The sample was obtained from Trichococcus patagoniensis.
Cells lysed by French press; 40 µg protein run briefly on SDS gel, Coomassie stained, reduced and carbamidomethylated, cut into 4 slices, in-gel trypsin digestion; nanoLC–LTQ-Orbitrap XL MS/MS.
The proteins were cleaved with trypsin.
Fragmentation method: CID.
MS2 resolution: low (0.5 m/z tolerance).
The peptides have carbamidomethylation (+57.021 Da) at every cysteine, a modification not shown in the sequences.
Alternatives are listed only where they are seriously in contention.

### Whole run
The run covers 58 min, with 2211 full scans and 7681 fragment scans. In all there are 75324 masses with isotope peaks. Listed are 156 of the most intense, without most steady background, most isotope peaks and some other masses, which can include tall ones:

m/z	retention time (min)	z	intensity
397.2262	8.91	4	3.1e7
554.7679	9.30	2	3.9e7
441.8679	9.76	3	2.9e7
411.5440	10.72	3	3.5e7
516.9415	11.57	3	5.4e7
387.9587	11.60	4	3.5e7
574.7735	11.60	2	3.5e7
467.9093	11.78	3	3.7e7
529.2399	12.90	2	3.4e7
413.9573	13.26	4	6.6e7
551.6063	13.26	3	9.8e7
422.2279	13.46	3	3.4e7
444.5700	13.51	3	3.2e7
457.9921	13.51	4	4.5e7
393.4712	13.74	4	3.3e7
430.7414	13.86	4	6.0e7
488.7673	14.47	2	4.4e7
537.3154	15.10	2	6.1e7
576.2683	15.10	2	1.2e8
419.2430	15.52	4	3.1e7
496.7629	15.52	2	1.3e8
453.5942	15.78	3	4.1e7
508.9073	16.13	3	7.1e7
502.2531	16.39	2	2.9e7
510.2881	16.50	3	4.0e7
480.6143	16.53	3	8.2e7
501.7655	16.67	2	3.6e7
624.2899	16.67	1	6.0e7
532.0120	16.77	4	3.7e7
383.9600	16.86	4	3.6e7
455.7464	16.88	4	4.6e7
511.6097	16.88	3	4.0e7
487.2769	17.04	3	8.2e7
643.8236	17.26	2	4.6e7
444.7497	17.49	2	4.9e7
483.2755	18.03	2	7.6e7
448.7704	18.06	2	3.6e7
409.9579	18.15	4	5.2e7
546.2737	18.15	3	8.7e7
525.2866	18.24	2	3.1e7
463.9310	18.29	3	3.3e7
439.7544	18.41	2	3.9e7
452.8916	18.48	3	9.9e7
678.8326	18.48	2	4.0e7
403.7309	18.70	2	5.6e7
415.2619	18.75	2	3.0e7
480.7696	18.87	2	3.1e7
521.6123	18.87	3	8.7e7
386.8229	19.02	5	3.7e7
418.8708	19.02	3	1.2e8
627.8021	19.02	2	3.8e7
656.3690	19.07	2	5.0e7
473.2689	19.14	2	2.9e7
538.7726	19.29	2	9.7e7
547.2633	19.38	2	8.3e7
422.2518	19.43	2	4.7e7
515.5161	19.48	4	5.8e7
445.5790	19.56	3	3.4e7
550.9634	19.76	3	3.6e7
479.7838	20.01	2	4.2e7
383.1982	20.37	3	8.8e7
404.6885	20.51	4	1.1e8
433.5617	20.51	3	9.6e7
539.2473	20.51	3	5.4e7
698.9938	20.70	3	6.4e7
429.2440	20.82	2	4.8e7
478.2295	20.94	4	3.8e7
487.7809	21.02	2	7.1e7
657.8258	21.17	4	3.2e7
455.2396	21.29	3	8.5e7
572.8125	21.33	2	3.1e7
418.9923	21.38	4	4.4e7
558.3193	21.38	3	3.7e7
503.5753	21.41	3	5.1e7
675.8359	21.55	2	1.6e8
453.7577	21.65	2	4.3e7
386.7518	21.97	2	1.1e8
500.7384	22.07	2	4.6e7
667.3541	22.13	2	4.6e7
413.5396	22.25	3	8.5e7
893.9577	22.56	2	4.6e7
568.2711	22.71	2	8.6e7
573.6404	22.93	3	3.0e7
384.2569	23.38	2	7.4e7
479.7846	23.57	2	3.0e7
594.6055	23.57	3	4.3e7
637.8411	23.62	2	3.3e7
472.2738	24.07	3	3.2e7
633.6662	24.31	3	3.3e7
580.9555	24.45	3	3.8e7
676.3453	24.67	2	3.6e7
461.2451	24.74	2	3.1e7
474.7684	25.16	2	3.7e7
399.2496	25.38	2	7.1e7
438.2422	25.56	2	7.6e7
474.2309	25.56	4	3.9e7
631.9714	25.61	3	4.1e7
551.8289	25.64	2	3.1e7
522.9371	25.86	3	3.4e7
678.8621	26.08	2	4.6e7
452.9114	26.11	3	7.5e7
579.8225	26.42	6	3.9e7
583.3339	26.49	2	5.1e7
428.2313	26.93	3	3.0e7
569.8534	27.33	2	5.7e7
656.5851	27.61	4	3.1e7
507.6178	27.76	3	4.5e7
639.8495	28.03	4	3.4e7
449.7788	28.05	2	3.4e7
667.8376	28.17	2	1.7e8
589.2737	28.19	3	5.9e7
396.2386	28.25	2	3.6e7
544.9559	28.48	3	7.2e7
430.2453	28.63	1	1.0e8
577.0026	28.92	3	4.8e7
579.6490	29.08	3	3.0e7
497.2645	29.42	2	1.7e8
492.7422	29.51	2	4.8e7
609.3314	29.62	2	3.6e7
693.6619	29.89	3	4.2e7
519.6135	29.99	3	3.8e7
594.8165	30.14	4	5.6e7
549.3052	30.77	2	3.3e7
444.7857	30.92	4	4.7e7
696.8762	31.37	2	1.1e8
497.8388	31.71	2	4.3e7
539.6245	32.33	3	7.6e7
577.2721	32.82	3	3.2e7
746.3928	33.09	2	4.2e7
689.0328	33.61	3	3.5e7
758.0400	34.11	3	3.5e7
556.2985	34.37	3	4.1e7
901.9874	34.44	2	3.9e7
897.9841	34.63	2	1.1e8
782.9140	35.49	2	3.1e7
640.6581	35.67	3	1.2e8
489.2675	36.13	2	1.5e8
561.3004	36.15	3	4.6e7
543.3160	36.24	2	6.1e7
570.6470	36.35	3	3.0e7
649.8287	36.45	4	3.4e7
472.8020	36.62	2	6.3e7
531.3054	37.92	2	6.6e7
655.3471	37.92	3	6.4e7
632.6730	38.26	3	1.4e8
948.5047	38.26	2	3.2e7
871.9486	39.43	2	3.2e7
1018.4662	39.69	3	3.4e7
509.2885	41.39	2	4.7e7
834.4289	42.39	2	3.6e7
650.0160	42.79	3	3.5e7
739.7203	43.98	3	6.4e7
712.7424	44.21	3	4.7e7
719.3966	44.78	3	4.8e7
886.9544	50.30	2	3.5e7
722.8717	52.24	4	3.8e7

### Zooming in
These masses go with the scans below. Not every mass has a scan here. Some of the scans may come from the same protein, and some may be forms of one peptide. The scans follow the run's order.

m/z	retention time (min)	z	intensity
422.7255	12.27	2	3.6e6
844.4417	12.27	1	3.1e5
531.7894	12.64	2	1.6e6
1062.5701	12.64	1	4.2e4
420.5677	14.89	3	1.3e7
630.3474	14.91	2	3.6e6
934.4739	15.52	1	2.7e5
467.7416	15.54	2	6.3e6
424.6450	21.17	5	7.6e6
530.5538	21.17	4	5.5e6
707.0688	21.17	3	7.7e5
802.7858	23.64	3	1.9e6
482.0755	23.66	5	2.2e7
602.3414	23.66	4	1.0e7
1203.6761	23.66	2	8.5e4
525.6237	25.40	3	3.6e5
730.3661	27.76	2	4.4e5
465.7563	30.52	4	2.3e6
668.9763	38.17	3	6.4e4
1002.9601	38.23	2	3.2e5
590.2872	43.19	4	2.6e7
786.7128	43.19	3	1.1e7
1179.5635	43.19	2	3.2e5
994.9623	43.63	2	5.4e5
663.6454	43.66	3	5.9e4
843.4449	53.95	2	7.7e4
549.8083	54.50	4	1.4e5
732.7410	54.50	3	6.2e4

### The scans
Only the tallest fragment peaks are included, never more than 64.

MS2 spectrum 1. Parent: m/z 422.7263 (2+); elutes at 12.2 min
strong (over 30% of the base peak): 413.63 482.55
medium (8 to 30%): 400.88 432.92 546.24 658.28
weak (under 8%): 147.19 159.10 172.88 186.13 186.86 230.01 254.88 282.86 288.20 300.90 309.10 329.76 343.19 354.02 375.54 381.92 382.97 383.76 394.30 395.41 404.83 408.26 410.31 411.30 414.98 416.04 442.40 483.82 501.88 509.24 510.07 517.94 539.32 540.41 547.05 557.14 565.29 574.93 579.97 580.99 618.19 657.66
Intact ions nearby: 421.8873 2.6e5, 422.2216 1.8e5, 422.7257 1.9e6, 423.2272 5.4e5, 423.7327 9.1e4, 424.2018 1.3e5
Best candidate: DATDVPVK, secure, 98%
From: DEAD-box ATP-dependent RNA helicase CshA (cshA, A0A2T5IF61)
Peak labels:
* 186.86 = b2
* 413.63 = precursor-18^2
* 501.88 = b5
* 557.14 = y5
* 658.28 = y6

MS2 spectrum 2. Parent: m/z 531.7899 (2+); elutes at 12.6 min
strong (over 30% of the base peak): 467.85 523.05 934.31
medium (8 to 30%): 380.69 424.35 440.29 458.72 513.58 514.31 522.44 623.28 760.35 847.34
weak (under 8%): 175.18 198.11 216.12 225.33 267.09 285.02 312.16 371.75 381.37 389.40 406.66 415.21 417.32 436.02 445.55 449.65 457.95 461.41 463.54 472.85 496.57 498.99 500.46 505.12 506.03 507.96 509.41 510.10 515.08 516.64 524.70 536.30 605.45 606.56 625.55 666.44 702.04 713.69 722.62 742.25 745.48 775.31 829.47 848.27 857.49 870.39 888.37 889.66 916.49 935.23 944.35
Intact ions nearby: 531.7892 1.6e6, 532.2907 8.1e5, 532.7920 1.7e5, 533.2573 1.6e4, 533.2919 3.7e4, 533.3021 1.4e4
Best candidate: KSSHSFTIR, secure, 99%
From: DEAD-box ATP-dependent RNA helicase CshA (cshA, A0A2T5IF61)
Peak labels:
* 175.18 = y1
* 198.11 = b2-18
* 380.69 = y6^2
* 424.35 = y7^2
* 440.29 = b4
* 458.72 = y8-18^2
* 467.85 = y8^2
* 510.10 = b5-17
* 523.05 = precursor-18^2
* 536.30 = y4
* 623.28 = y5
* 760.35 = y6
* 829.47 = y7-18
* 847.34 = y7
* 848.27 = y7 M+1
* 888.37 = b8
* 916.49 = y8-18
* 934.31 = y8
* 935.23 = y8 M+1

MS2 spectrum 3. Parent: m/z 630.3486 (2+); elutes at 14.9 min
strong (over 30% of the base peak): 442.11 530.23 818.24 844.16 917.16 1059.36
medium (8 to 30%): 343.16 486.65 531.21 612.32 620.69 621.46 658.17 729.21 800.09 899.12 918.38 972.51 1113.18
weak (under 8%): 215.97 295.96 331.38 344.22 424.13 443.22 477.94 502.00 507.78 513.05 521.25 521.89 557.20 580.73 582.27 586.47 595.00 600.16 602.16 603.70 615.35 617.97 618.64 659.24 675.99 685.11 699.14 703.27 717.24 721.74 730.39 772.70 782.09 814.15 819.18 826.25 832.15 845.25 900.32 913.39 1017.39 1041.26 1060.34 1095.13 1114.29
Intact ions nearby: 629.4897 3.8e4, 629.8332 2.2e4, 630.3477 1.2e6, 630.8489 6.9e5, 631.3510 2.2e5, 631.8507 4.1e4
Compared with scan 1, the neutral mass is about 415.24 Da heavier. The peaks in common include scan 1's y5 and y6. Shifted by that mass: scan 1's b2 to 602.16 (b6 here), b5 to 917.16 (b9 here).
Best candidate: SLSKDATDVPVK, secure, 99%
From: DEAD-box ATP-dependent RNA helicase CshA (cshA, A0A2T5IF61)
Peak labels:
* 343.16 = y3
* 424.13 = y4-18
* 442.11 = y4
* 443.22 = y4 M+1
* 486.65 = y9^2
* 513.05 = b5-18
* 530.23 = y10^2
* 557.20 = y5
* 602.16 = b6
* 621.46 = precursor-18^2
* 658.17 = y6
* 659.24 = y6 M+1
* 685.11 = b7-18
* 703.27 = b7
* 729.21 = y7
* 730.39 = y7 M+1
* 800.09 = b8-18
* 818.24 = b8
* 819.18 = b8 M+1
* 826.25 = y8-18
* 844.16 = y8
* 845.25 = y8 M+1
* 899.12 = b9-18
* 917.16 = b9
* 972.51 = y9
* 1059.36 = y10
* 1060.34 = y10 M+1
* 1113.18 = b11
* 1114.29 = b11 M+1

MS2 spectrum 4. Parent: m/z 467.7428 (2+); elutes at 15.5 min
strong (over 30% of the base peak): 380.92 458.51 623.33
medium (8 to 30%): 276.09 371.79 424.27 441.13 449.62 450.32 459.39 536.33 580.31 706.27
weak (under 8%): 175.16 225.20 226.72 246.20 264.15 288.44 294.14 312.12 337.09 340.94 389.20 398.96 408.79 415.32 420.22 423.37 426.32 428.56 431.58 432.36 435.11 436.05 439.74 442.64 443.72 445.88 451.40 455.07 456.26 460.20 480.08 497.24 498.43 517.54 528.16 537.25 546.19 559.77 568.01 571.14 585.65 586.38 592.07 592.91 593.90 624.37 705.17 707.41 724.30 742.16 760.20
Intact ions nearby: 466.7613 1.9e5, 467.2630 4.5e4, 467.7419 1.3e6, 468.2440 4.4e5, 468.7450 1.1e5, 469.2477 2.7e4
Compared with scan 2, this peptide measures about 128.09 Da lighter. Shared peaks include that scan's y4, y5 and y7^2. Shifted by that mass: scan 2's b4 to 312.12 (b3 here).
Best candidate: SSHSFTIR, secure, 99%
From: DEAD-box ATP-dependent RNA helicase CshA (cshA, A0A2T5IF61)
Peak labels:
* 294.14 = b3-18
* 312.12 = b3
* 371.79 = y6-18^2 or b7-18^2
* 380.92 = y6^2 or b7^2
* 389.20 = y3
* 424.27 = y7^2
* 458.51 = precursor-18^2
* 528.16 = b5-18
* 536.33 = y4
* 537.25 = y4 M+1
* 623.33 = y5
* 624.37 = y5 M+1

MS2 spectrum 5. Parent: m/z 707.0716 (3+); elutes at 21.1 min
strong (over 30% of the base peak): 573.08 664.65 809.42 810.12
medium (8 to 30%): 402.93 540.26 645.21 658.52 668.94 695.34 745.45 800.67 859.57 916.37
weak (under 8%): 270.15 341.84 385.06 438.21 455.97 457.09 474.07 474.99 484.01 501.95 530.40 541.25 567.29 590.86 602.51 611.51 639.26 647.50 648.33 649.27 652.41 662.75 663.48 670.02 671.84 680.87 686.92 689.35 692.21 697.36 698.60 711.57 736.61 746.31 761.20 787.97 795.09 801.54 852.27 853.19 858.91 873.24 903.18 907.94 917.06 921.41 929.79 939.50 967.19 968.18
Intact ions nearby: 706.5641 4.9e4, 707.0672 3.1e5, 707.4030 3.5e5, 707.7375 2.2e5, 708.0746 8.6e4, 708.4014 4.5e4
Best candidate: DATDVPVKITPERPLPSRK, secure, 99%
From: DEAD-box ATP-dependent RNA helicase CshA (cshA, A0A2T5IF61)
Peak labels:
* 385.06 = b4-18
* 402.93 = b4
* 484.01 = b5-18
* 501.95 = b5
* 540.26 = y9^2
* 573.08 = y15^3
* 590.86 = y10^2
* 645.21 = y17^3
* 647.50 = y11^2
* 658.52 = b18^3
* 668.94 = y18^3
* 697.36 = y6
* 800.67 = y14-18^2 or y14-17^2
* 809.42 = y14^2
* 858.91 = y15^2
* 916.37 = y16^2
* 967.19 = y17^2

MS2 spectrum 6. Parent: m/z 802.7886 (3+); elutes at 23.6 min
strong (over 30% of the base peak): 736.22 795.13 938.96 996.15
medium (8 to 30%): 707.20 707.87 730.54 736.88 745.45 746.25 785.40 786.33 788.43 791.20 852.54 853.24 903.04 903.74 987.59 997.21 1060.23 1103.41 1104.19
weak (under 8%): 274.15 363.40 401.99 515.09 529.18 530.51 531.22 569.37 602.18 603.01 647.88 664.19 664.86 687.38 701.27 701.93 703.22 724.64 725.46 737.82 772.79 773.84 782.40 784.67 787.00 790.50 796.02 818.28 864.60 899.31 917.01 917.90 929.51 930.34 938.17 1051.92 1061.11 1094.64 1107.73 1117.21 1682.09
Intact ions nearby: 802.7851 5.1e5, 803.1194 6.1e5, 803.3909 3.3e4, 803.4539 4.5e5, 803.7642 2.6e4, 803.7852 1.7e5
Against scan 3, this peptide measures about 1146.66 Da heavier. Shared peaks include scan 3's b6, b7 and b8. Moved by the same mass, divided by the ion's charge: that scan's y9^2 to 1060.23 (y19^2 here), y10^2 to 1103.41 (y20^2 here).
Best candidate: SLSKDATDVPVKITPERPLPSR, secure, 99%
From: DEAD-box ATP-dependent RNA helicase CshA (cshA, A0A2T5IF61)
Peak labels:
* 363.40 = y6^2
* 530.51 = y14^3
* 531.22 = b5
* 569.37 = y5
* 602.18 = b6
* 603.01 = b6 M+1
* 703.22 = b7
* 707.20 = y19^3
* 736.22 = y20^3
* 736.88 = y13-18^2 or y13-17^2
* 745.45 = y13^2
* 795.13 = y14^2
* 818.28 = b8
* 852.54 = y15^2
* 903.04 = y16^2
* 929.51 = y17-18^2
* 938.96 = y17^2
* 996.15 = y18^2
* 1060.23 = y19^2
* 1094.64 = y20-18^2
* 1103.41 = y20^2
* 1107.73 = b21-18^2
* 1682.09 = b16

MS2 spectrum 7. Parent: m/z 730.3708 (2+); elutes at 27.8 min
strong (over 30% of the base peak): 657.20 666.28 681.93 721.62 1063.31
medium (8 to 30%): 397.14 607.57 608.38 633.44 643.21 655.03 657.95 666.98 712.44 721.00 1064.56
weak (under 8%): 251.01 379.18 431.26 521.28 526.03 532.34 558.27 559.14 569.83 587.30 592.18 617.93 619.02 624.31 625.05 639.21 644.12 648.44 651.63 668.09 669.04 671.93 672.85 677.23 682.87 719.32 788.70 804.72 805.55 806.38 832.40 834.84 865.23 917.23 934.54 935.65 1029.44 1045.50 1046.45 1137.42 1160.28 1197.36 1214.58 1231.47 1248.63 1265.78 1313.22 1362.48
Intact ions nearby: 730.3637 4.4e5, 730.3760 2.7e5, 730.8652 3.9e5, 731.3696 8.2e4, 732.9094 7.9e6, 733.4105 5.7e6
Best candidate: PPSDEEAFRGQVK, secure, 99%
From: DEAD-box ATP-dependent RNA helicase CshA (cshA, A0A2T5IF61)
Peak labels:
* 379.18 = b4-18
* 397.14 = b4
* 431.26 = y4
* 526.03 = b5
* 532.34 = y9^2
* 587.30 = y5
* 633.44 = y11^2
* 655.03 = b6
* 657.20 = b12^2
* 681.93 = y12^2
* 721.62 = precursor-18^2
* 934.54 = y8
* 935.65 = y8 M+1
* 1029.44 = b9
* 1045.50 = y9-18
* 1046.45 = y9-17
* 1063.31 = y9
* 1197.36 = b11-17
* 1214.58 = b11
* 1248.63 = y11-17
* 1265.78 = y11

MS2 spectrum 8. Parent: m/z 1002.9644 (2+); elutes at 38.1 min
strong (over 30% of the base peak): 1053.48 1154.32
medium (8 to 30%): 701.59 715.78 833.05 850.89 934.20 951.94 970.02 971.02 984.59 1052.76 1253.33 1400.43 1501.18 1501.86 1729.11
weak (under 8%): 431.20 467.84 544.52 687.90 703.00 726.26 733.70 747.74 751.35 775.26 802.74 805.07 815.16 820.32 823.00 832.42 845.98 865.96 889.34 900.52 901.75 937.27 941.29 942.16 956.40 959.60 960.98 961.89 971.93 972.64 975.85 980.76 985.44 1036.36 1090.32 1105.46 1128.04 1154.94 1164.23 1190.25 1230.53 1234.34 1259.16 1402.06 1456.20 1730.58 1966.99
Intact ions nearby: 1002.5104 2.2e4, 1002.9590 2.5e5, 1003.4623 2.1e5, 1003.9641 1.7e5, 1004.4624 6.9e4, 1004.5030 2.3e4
Best candidate: EGMSVTFVTPNEM(ox)DYLR, probable, 90%
From: DEAD-box ATP-dependent RNA helicase CshA (cshA, A0A2T5IF61)
Peak labels:
* 751.35 = y12^2
* 833.05 = b8-18
* 934.20 = b9-18
* 956.40 = y7
* 1036.36 = y8-17
* 1053.48 = y8
* 1154.32 = y9
* 1253.33 = y10
* 1400.43 = y11
* 1501.86 = y12

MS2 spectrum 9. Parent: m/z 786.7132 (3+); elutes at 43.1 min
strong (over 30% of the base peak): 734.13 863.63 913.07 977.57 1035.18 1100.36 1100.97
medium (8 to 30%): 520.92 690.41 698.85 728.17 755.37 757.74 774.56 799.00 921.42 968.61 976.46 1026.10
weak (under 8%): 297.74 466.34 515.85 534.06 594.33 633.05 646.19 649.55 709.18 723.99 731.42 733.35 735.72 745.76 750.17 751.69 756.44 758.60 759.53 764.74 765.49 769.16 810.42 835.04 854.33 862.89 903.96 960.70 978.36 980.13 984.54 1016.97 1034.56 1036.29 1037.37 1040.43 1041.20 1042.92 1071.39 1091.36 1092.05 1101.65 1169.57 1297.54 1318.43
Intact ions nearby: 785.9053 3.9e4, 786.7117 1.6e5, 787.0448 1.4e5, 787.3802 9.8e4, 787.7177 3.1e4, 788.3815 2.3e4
Best candidate: SAMDEVESLVKETETDKYQR, secure, 99%
From: DEAD-box ATP-dependent RNA helicase CshA (cshA, A0A2T5IF61)
Peak labels:
* 466.34 = y3
* 520.92 = y8^2
* 534.06 = b5
* 594.33 = y4
* 649.55 = y10^2
* 698.85 = y11^2
* 728.17 = y18-18^3
* 734.13 = y18^3
* 755.37 = y12^2
* 757.74 = y19^3
* 774.56 = b14^2
* 799.00 = y13^2
* 810.42 = y6
* 863.63 = y14^2
* 913.07 = y15^2
* 921.42 = y7-18
* 968.61 = y16-18^2
* 977.57 = y16^2
* 1026.10 = y17-18^2
* 1035.18 = y17^2
* 1040.43 = y8
* 1100.36 = y18^2
* 1169.57 = y9
* 1297.54 = y10

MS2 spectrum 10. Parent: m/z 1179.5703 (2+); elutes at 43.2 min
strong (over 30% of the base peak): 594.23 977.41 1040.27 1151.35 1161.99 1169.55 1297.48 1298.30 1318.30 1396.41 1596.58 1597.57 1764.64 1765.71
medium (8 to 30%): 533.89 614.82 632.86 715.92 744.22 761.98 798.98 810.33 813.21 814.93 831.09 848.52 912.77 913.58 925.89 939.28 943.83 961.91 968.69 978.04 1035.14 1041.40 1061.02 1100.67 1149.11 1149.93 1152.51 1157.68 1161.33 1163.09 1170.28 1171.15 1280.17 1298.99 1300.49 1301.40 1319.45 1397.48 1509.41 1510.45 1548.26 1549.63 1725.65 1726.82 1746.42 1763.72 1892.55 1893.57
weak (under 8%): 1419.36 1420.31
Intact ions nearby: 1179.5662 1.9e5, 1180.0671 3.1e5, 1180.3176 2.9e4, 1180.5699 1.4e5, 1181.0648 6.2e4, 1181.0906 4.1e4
Same neutral mass as scan 9, at another charge and at about the same time. Recurring here: scan 9's y4, y6, y8, y10, y13^2, y15^2, y16^2 and y17^2.
Best candidate: SAMDEVESLVKETETDKYQR, secure, 99%
From: DEAD-box ATP-dependent RNA helicase CshA (cshA, A0A2T5IF61)
Peak labels:
* 533.89 = b5
* 594.23 = y4
* 632.86 = b6
* 744.22 = b7-18
* 761.98 = b7
* 798.98 = y13^2
* 810.33 = y6
* 831.09 = b8-18
* 912.77 = y15^2
* 939.28 = y7
* 977.41 = y16^2
* 1035.14 = y17^2
* 1040.27 = y8
* 1041.40 = y8 M+1
* 1151.35 = y9-18
* 1152.51 = y9-18 M+1
* 1161.33 = a11
* 1170.28 = precursor-18^2
* 1297.48 = y10
* 1298.30 = y10 M+1
* 1300.49 = b12-18
* 1318.30 = b12
* 1319.45 = b12 M+1
* 1396.41 = y11
* 1397.48 = y11 M+1
* 1419.36 = b13
* 1420.31 = b13 M+1
* 1509.41 = y12
* 1510.45 = y12 M+1
* 1596.58 = y13
* 1597.57 = y13 M+1
* 1725.65 = y14
* 1726.82 = y14 M+1
* 1746.42 = b16-18
* 1764.64 = b16
* 1765.71 = b16 M+1
* 1892.55 = b17
* 1893.57 = b17 M+1

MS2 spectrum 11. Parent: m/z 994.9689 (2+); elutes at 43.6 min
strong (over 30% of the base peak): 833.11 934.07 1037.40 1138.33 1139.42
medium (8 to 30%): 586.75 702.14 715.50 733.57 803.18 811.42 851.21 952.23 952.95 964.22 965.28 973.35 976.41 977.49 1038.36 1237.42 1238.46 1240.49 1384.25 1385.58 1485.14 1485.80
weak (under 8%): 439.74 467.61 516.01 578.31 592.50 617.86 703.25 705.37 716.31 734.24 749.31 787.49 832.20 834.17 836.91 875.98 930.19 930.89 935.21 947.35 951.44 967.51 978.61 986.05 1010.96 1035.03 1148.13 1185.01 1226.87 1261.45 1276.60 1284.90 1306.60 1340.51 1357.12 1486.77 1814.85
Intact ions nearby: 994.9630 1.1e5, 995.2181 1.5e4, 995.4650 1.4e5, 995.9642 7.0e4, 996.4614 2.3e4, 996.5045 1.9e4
Against scan 8, this peptide measures about 15.99 Da lighter. Shifted by that mass: scan 8's y8 to 1037.40, y9 to 1138.33, y10 to 1237.42.
Best candidate: EGMSVTFVTPNEMDYLR, probable, 90%
From: DEAD-box ATP-dependent RNA helicase CshA (cshA, A0A2T5IF61)
Peak labels:
* 833.11 = b8-18
* 834.17 = b8-18 M+1
* 851.21 = b8
* 930.19 = y16^2
* 952.23 = b9
* 1037.40 = y8
* 1038.36 = y8 M+1
* 1138.33 = y9
* 1139.42 = y9 M+1
* 1237.42 = y10

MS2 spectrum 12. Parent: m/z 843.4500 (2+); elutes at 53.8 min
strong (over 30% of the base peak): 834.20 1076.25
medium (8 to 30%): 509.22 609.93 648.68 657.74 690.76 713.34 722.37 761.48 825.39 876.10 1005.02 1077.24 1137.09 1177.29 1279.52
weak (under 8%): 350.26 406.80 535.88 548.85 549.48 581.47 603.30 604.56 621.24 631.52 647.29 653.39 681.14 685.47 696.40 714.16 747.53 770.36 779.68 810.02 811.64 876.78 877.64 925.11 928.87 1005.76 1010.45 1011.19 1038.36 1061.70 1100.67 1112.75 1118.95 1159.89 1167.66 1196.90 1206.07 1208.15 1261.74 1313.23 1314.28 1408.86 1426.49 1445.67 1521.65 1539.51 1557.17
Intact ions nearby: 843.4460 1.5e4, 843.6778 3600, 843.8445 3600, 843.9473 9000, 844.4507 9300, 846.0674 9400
Best candidate: LEEHTAEDLVAAFLK, secure, 99%
From: DEAD-box ATP-dependent RNA helicase CshA (cshA, A0A2T5IF61)
Peak labels:
* 406.80 = y3
* 548.85 = y5
* 609.93 = b5
* 648.68 = y12-18^2
* 657.74 = y12^2
* 681.14 = b6
* 722.37 = y13^2
* 810.02 = b7
* 834.20 = precursor-18^2
* 876.10 = y8
* 925.11 = b8
* 1076.25 = y10
* 1077.24 = y10 M+1
* 1137.09 = b10
* 1177.29 = y11
* 1208.15 = b11
* 1279.52 = b12
* 1314.28 = y12
* 1539.51 = b14

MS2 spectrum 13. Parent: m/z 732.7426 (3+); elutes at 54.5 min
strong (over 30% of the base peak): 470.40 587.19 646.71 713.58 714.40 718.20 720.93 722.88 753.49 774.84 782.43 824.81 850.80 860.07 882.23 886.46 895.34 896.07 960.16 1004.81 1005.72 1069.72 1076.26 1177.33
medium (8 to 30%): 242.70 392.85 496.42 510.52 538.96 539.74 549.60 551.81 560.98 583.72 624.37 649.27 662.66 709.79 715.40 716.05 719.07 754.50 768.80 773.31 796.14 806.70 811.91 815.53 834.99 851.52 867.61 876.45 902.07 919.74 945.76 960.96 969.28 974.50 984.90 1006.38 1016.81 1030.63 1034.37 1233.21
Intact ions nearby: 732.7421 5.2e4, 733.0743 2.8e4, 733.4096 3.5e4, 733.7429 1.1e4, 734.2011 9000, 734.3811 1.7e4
Relative to scan 12, the neutral mass is about 510.32 Da heavier. The peaks in common include scan 12's y8, y10 and y11.
Best candidate: AAVRLLEEHTAEDLVAAFLK, secure, 99%
From: DEAD-box ATP-dependent RNA helicase CshA (cshA, A0A2T5IF61)
Peak labels:
* 538.96 = y10^2
* 551.81 = b10-18^2
* 560.98 = b10^2
* 587.19 = b11-18^2
* 624.37 = b6
* 718.20 = b13^2
* 722.88 = y13^2
* 774.84 = b14^2
* 824.81 = b15^2
* 860.07 = b16^2
* 876.45 = y8
* 882.23 = b8
* 886.46 = b17-18^2
* 895.34 = b17^2
* 1076.26 = y10
* 1177.33 = y11

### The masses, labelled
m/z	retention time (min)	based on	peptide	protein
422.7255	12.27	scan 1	DATDVPVK	cshA
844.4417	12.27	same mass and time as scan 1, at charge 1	DATDVPVK	cshA
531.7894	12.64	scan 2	KSSHSFTIR	cshA
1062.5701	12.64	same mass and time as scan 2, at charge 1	KSSHSFTIR	cshA
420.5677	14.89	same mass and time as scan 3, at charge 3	SLSKDATDVPVK	cshA
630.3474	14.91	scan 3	SLSKDATDVPVK	cshA
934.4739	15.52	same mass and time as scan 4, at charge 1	SSHSFTIR	cshA
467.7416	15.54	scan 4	SSHSFTIR	cshA
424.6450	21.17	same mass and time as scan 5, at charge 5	DATDVPVKITPERPLPSRK	cshA
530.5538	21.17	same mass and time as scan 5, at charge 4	DATDVPVKITPERPLPSRK	cshA
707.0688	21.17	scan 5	DATDVPVKITPERPLPSRK	cshA
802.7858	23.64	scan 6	SLSKDATDVPVKITPERPLPSR	cshA
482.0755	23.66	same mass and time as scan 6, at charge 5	SLSKDATDVPVKITPERPLPSR	cshA
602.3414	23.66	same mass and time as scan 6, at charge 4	SLSKDATDVPVKITPERPLPSR	cshA
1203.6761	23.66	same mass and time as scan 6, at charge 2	SLSKDATDVPVKITPERPLPSR	cshA
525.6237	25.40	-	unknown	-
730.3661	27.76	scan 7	PPSDEEAFRGQVK	cshA
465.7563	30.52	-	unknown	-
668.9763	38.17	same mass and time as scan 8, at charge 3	EGMSVTFVTPNEM(ox)DYLR	cshA
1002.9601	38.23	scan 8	EGMSVTFVTPNEM(ox)DYLR	cshA
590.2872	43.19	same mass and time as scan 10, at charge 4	SAMDEVESLVKETETDKYQR	cshA
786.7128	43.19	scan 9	SAMDEVESLVKETETDKYQR	cshA
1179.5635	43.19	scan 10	SAMDEVESLVKETETDKYQR	cshA
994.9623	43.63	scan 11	EGMSVTFVTPNEMDYLR	cshA
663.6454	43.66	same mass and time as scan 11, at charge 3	EGMSVTFVTPNEMDYLR	cshA
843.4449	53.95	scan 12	LEEHTAEDLVAAFLK	cshA
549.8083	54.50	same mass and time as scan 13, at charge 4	AAVRLLEEHTAEDLVAAFLK	cshA
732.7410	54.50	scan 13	AAVRLLEEHTAEDLVAAFLK	cshA

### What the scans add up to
- Scans 1, 2, 3, 4, 5, 6, 7, 8, 9, 10, 11, 12 and 13: 11 peptides of DEAD-box ATP-dependent RNA helicase CshA (cshA, A0A2T5IF61). These scans cover residues 336-352, 367-442 and 512-520 of its 524 residues.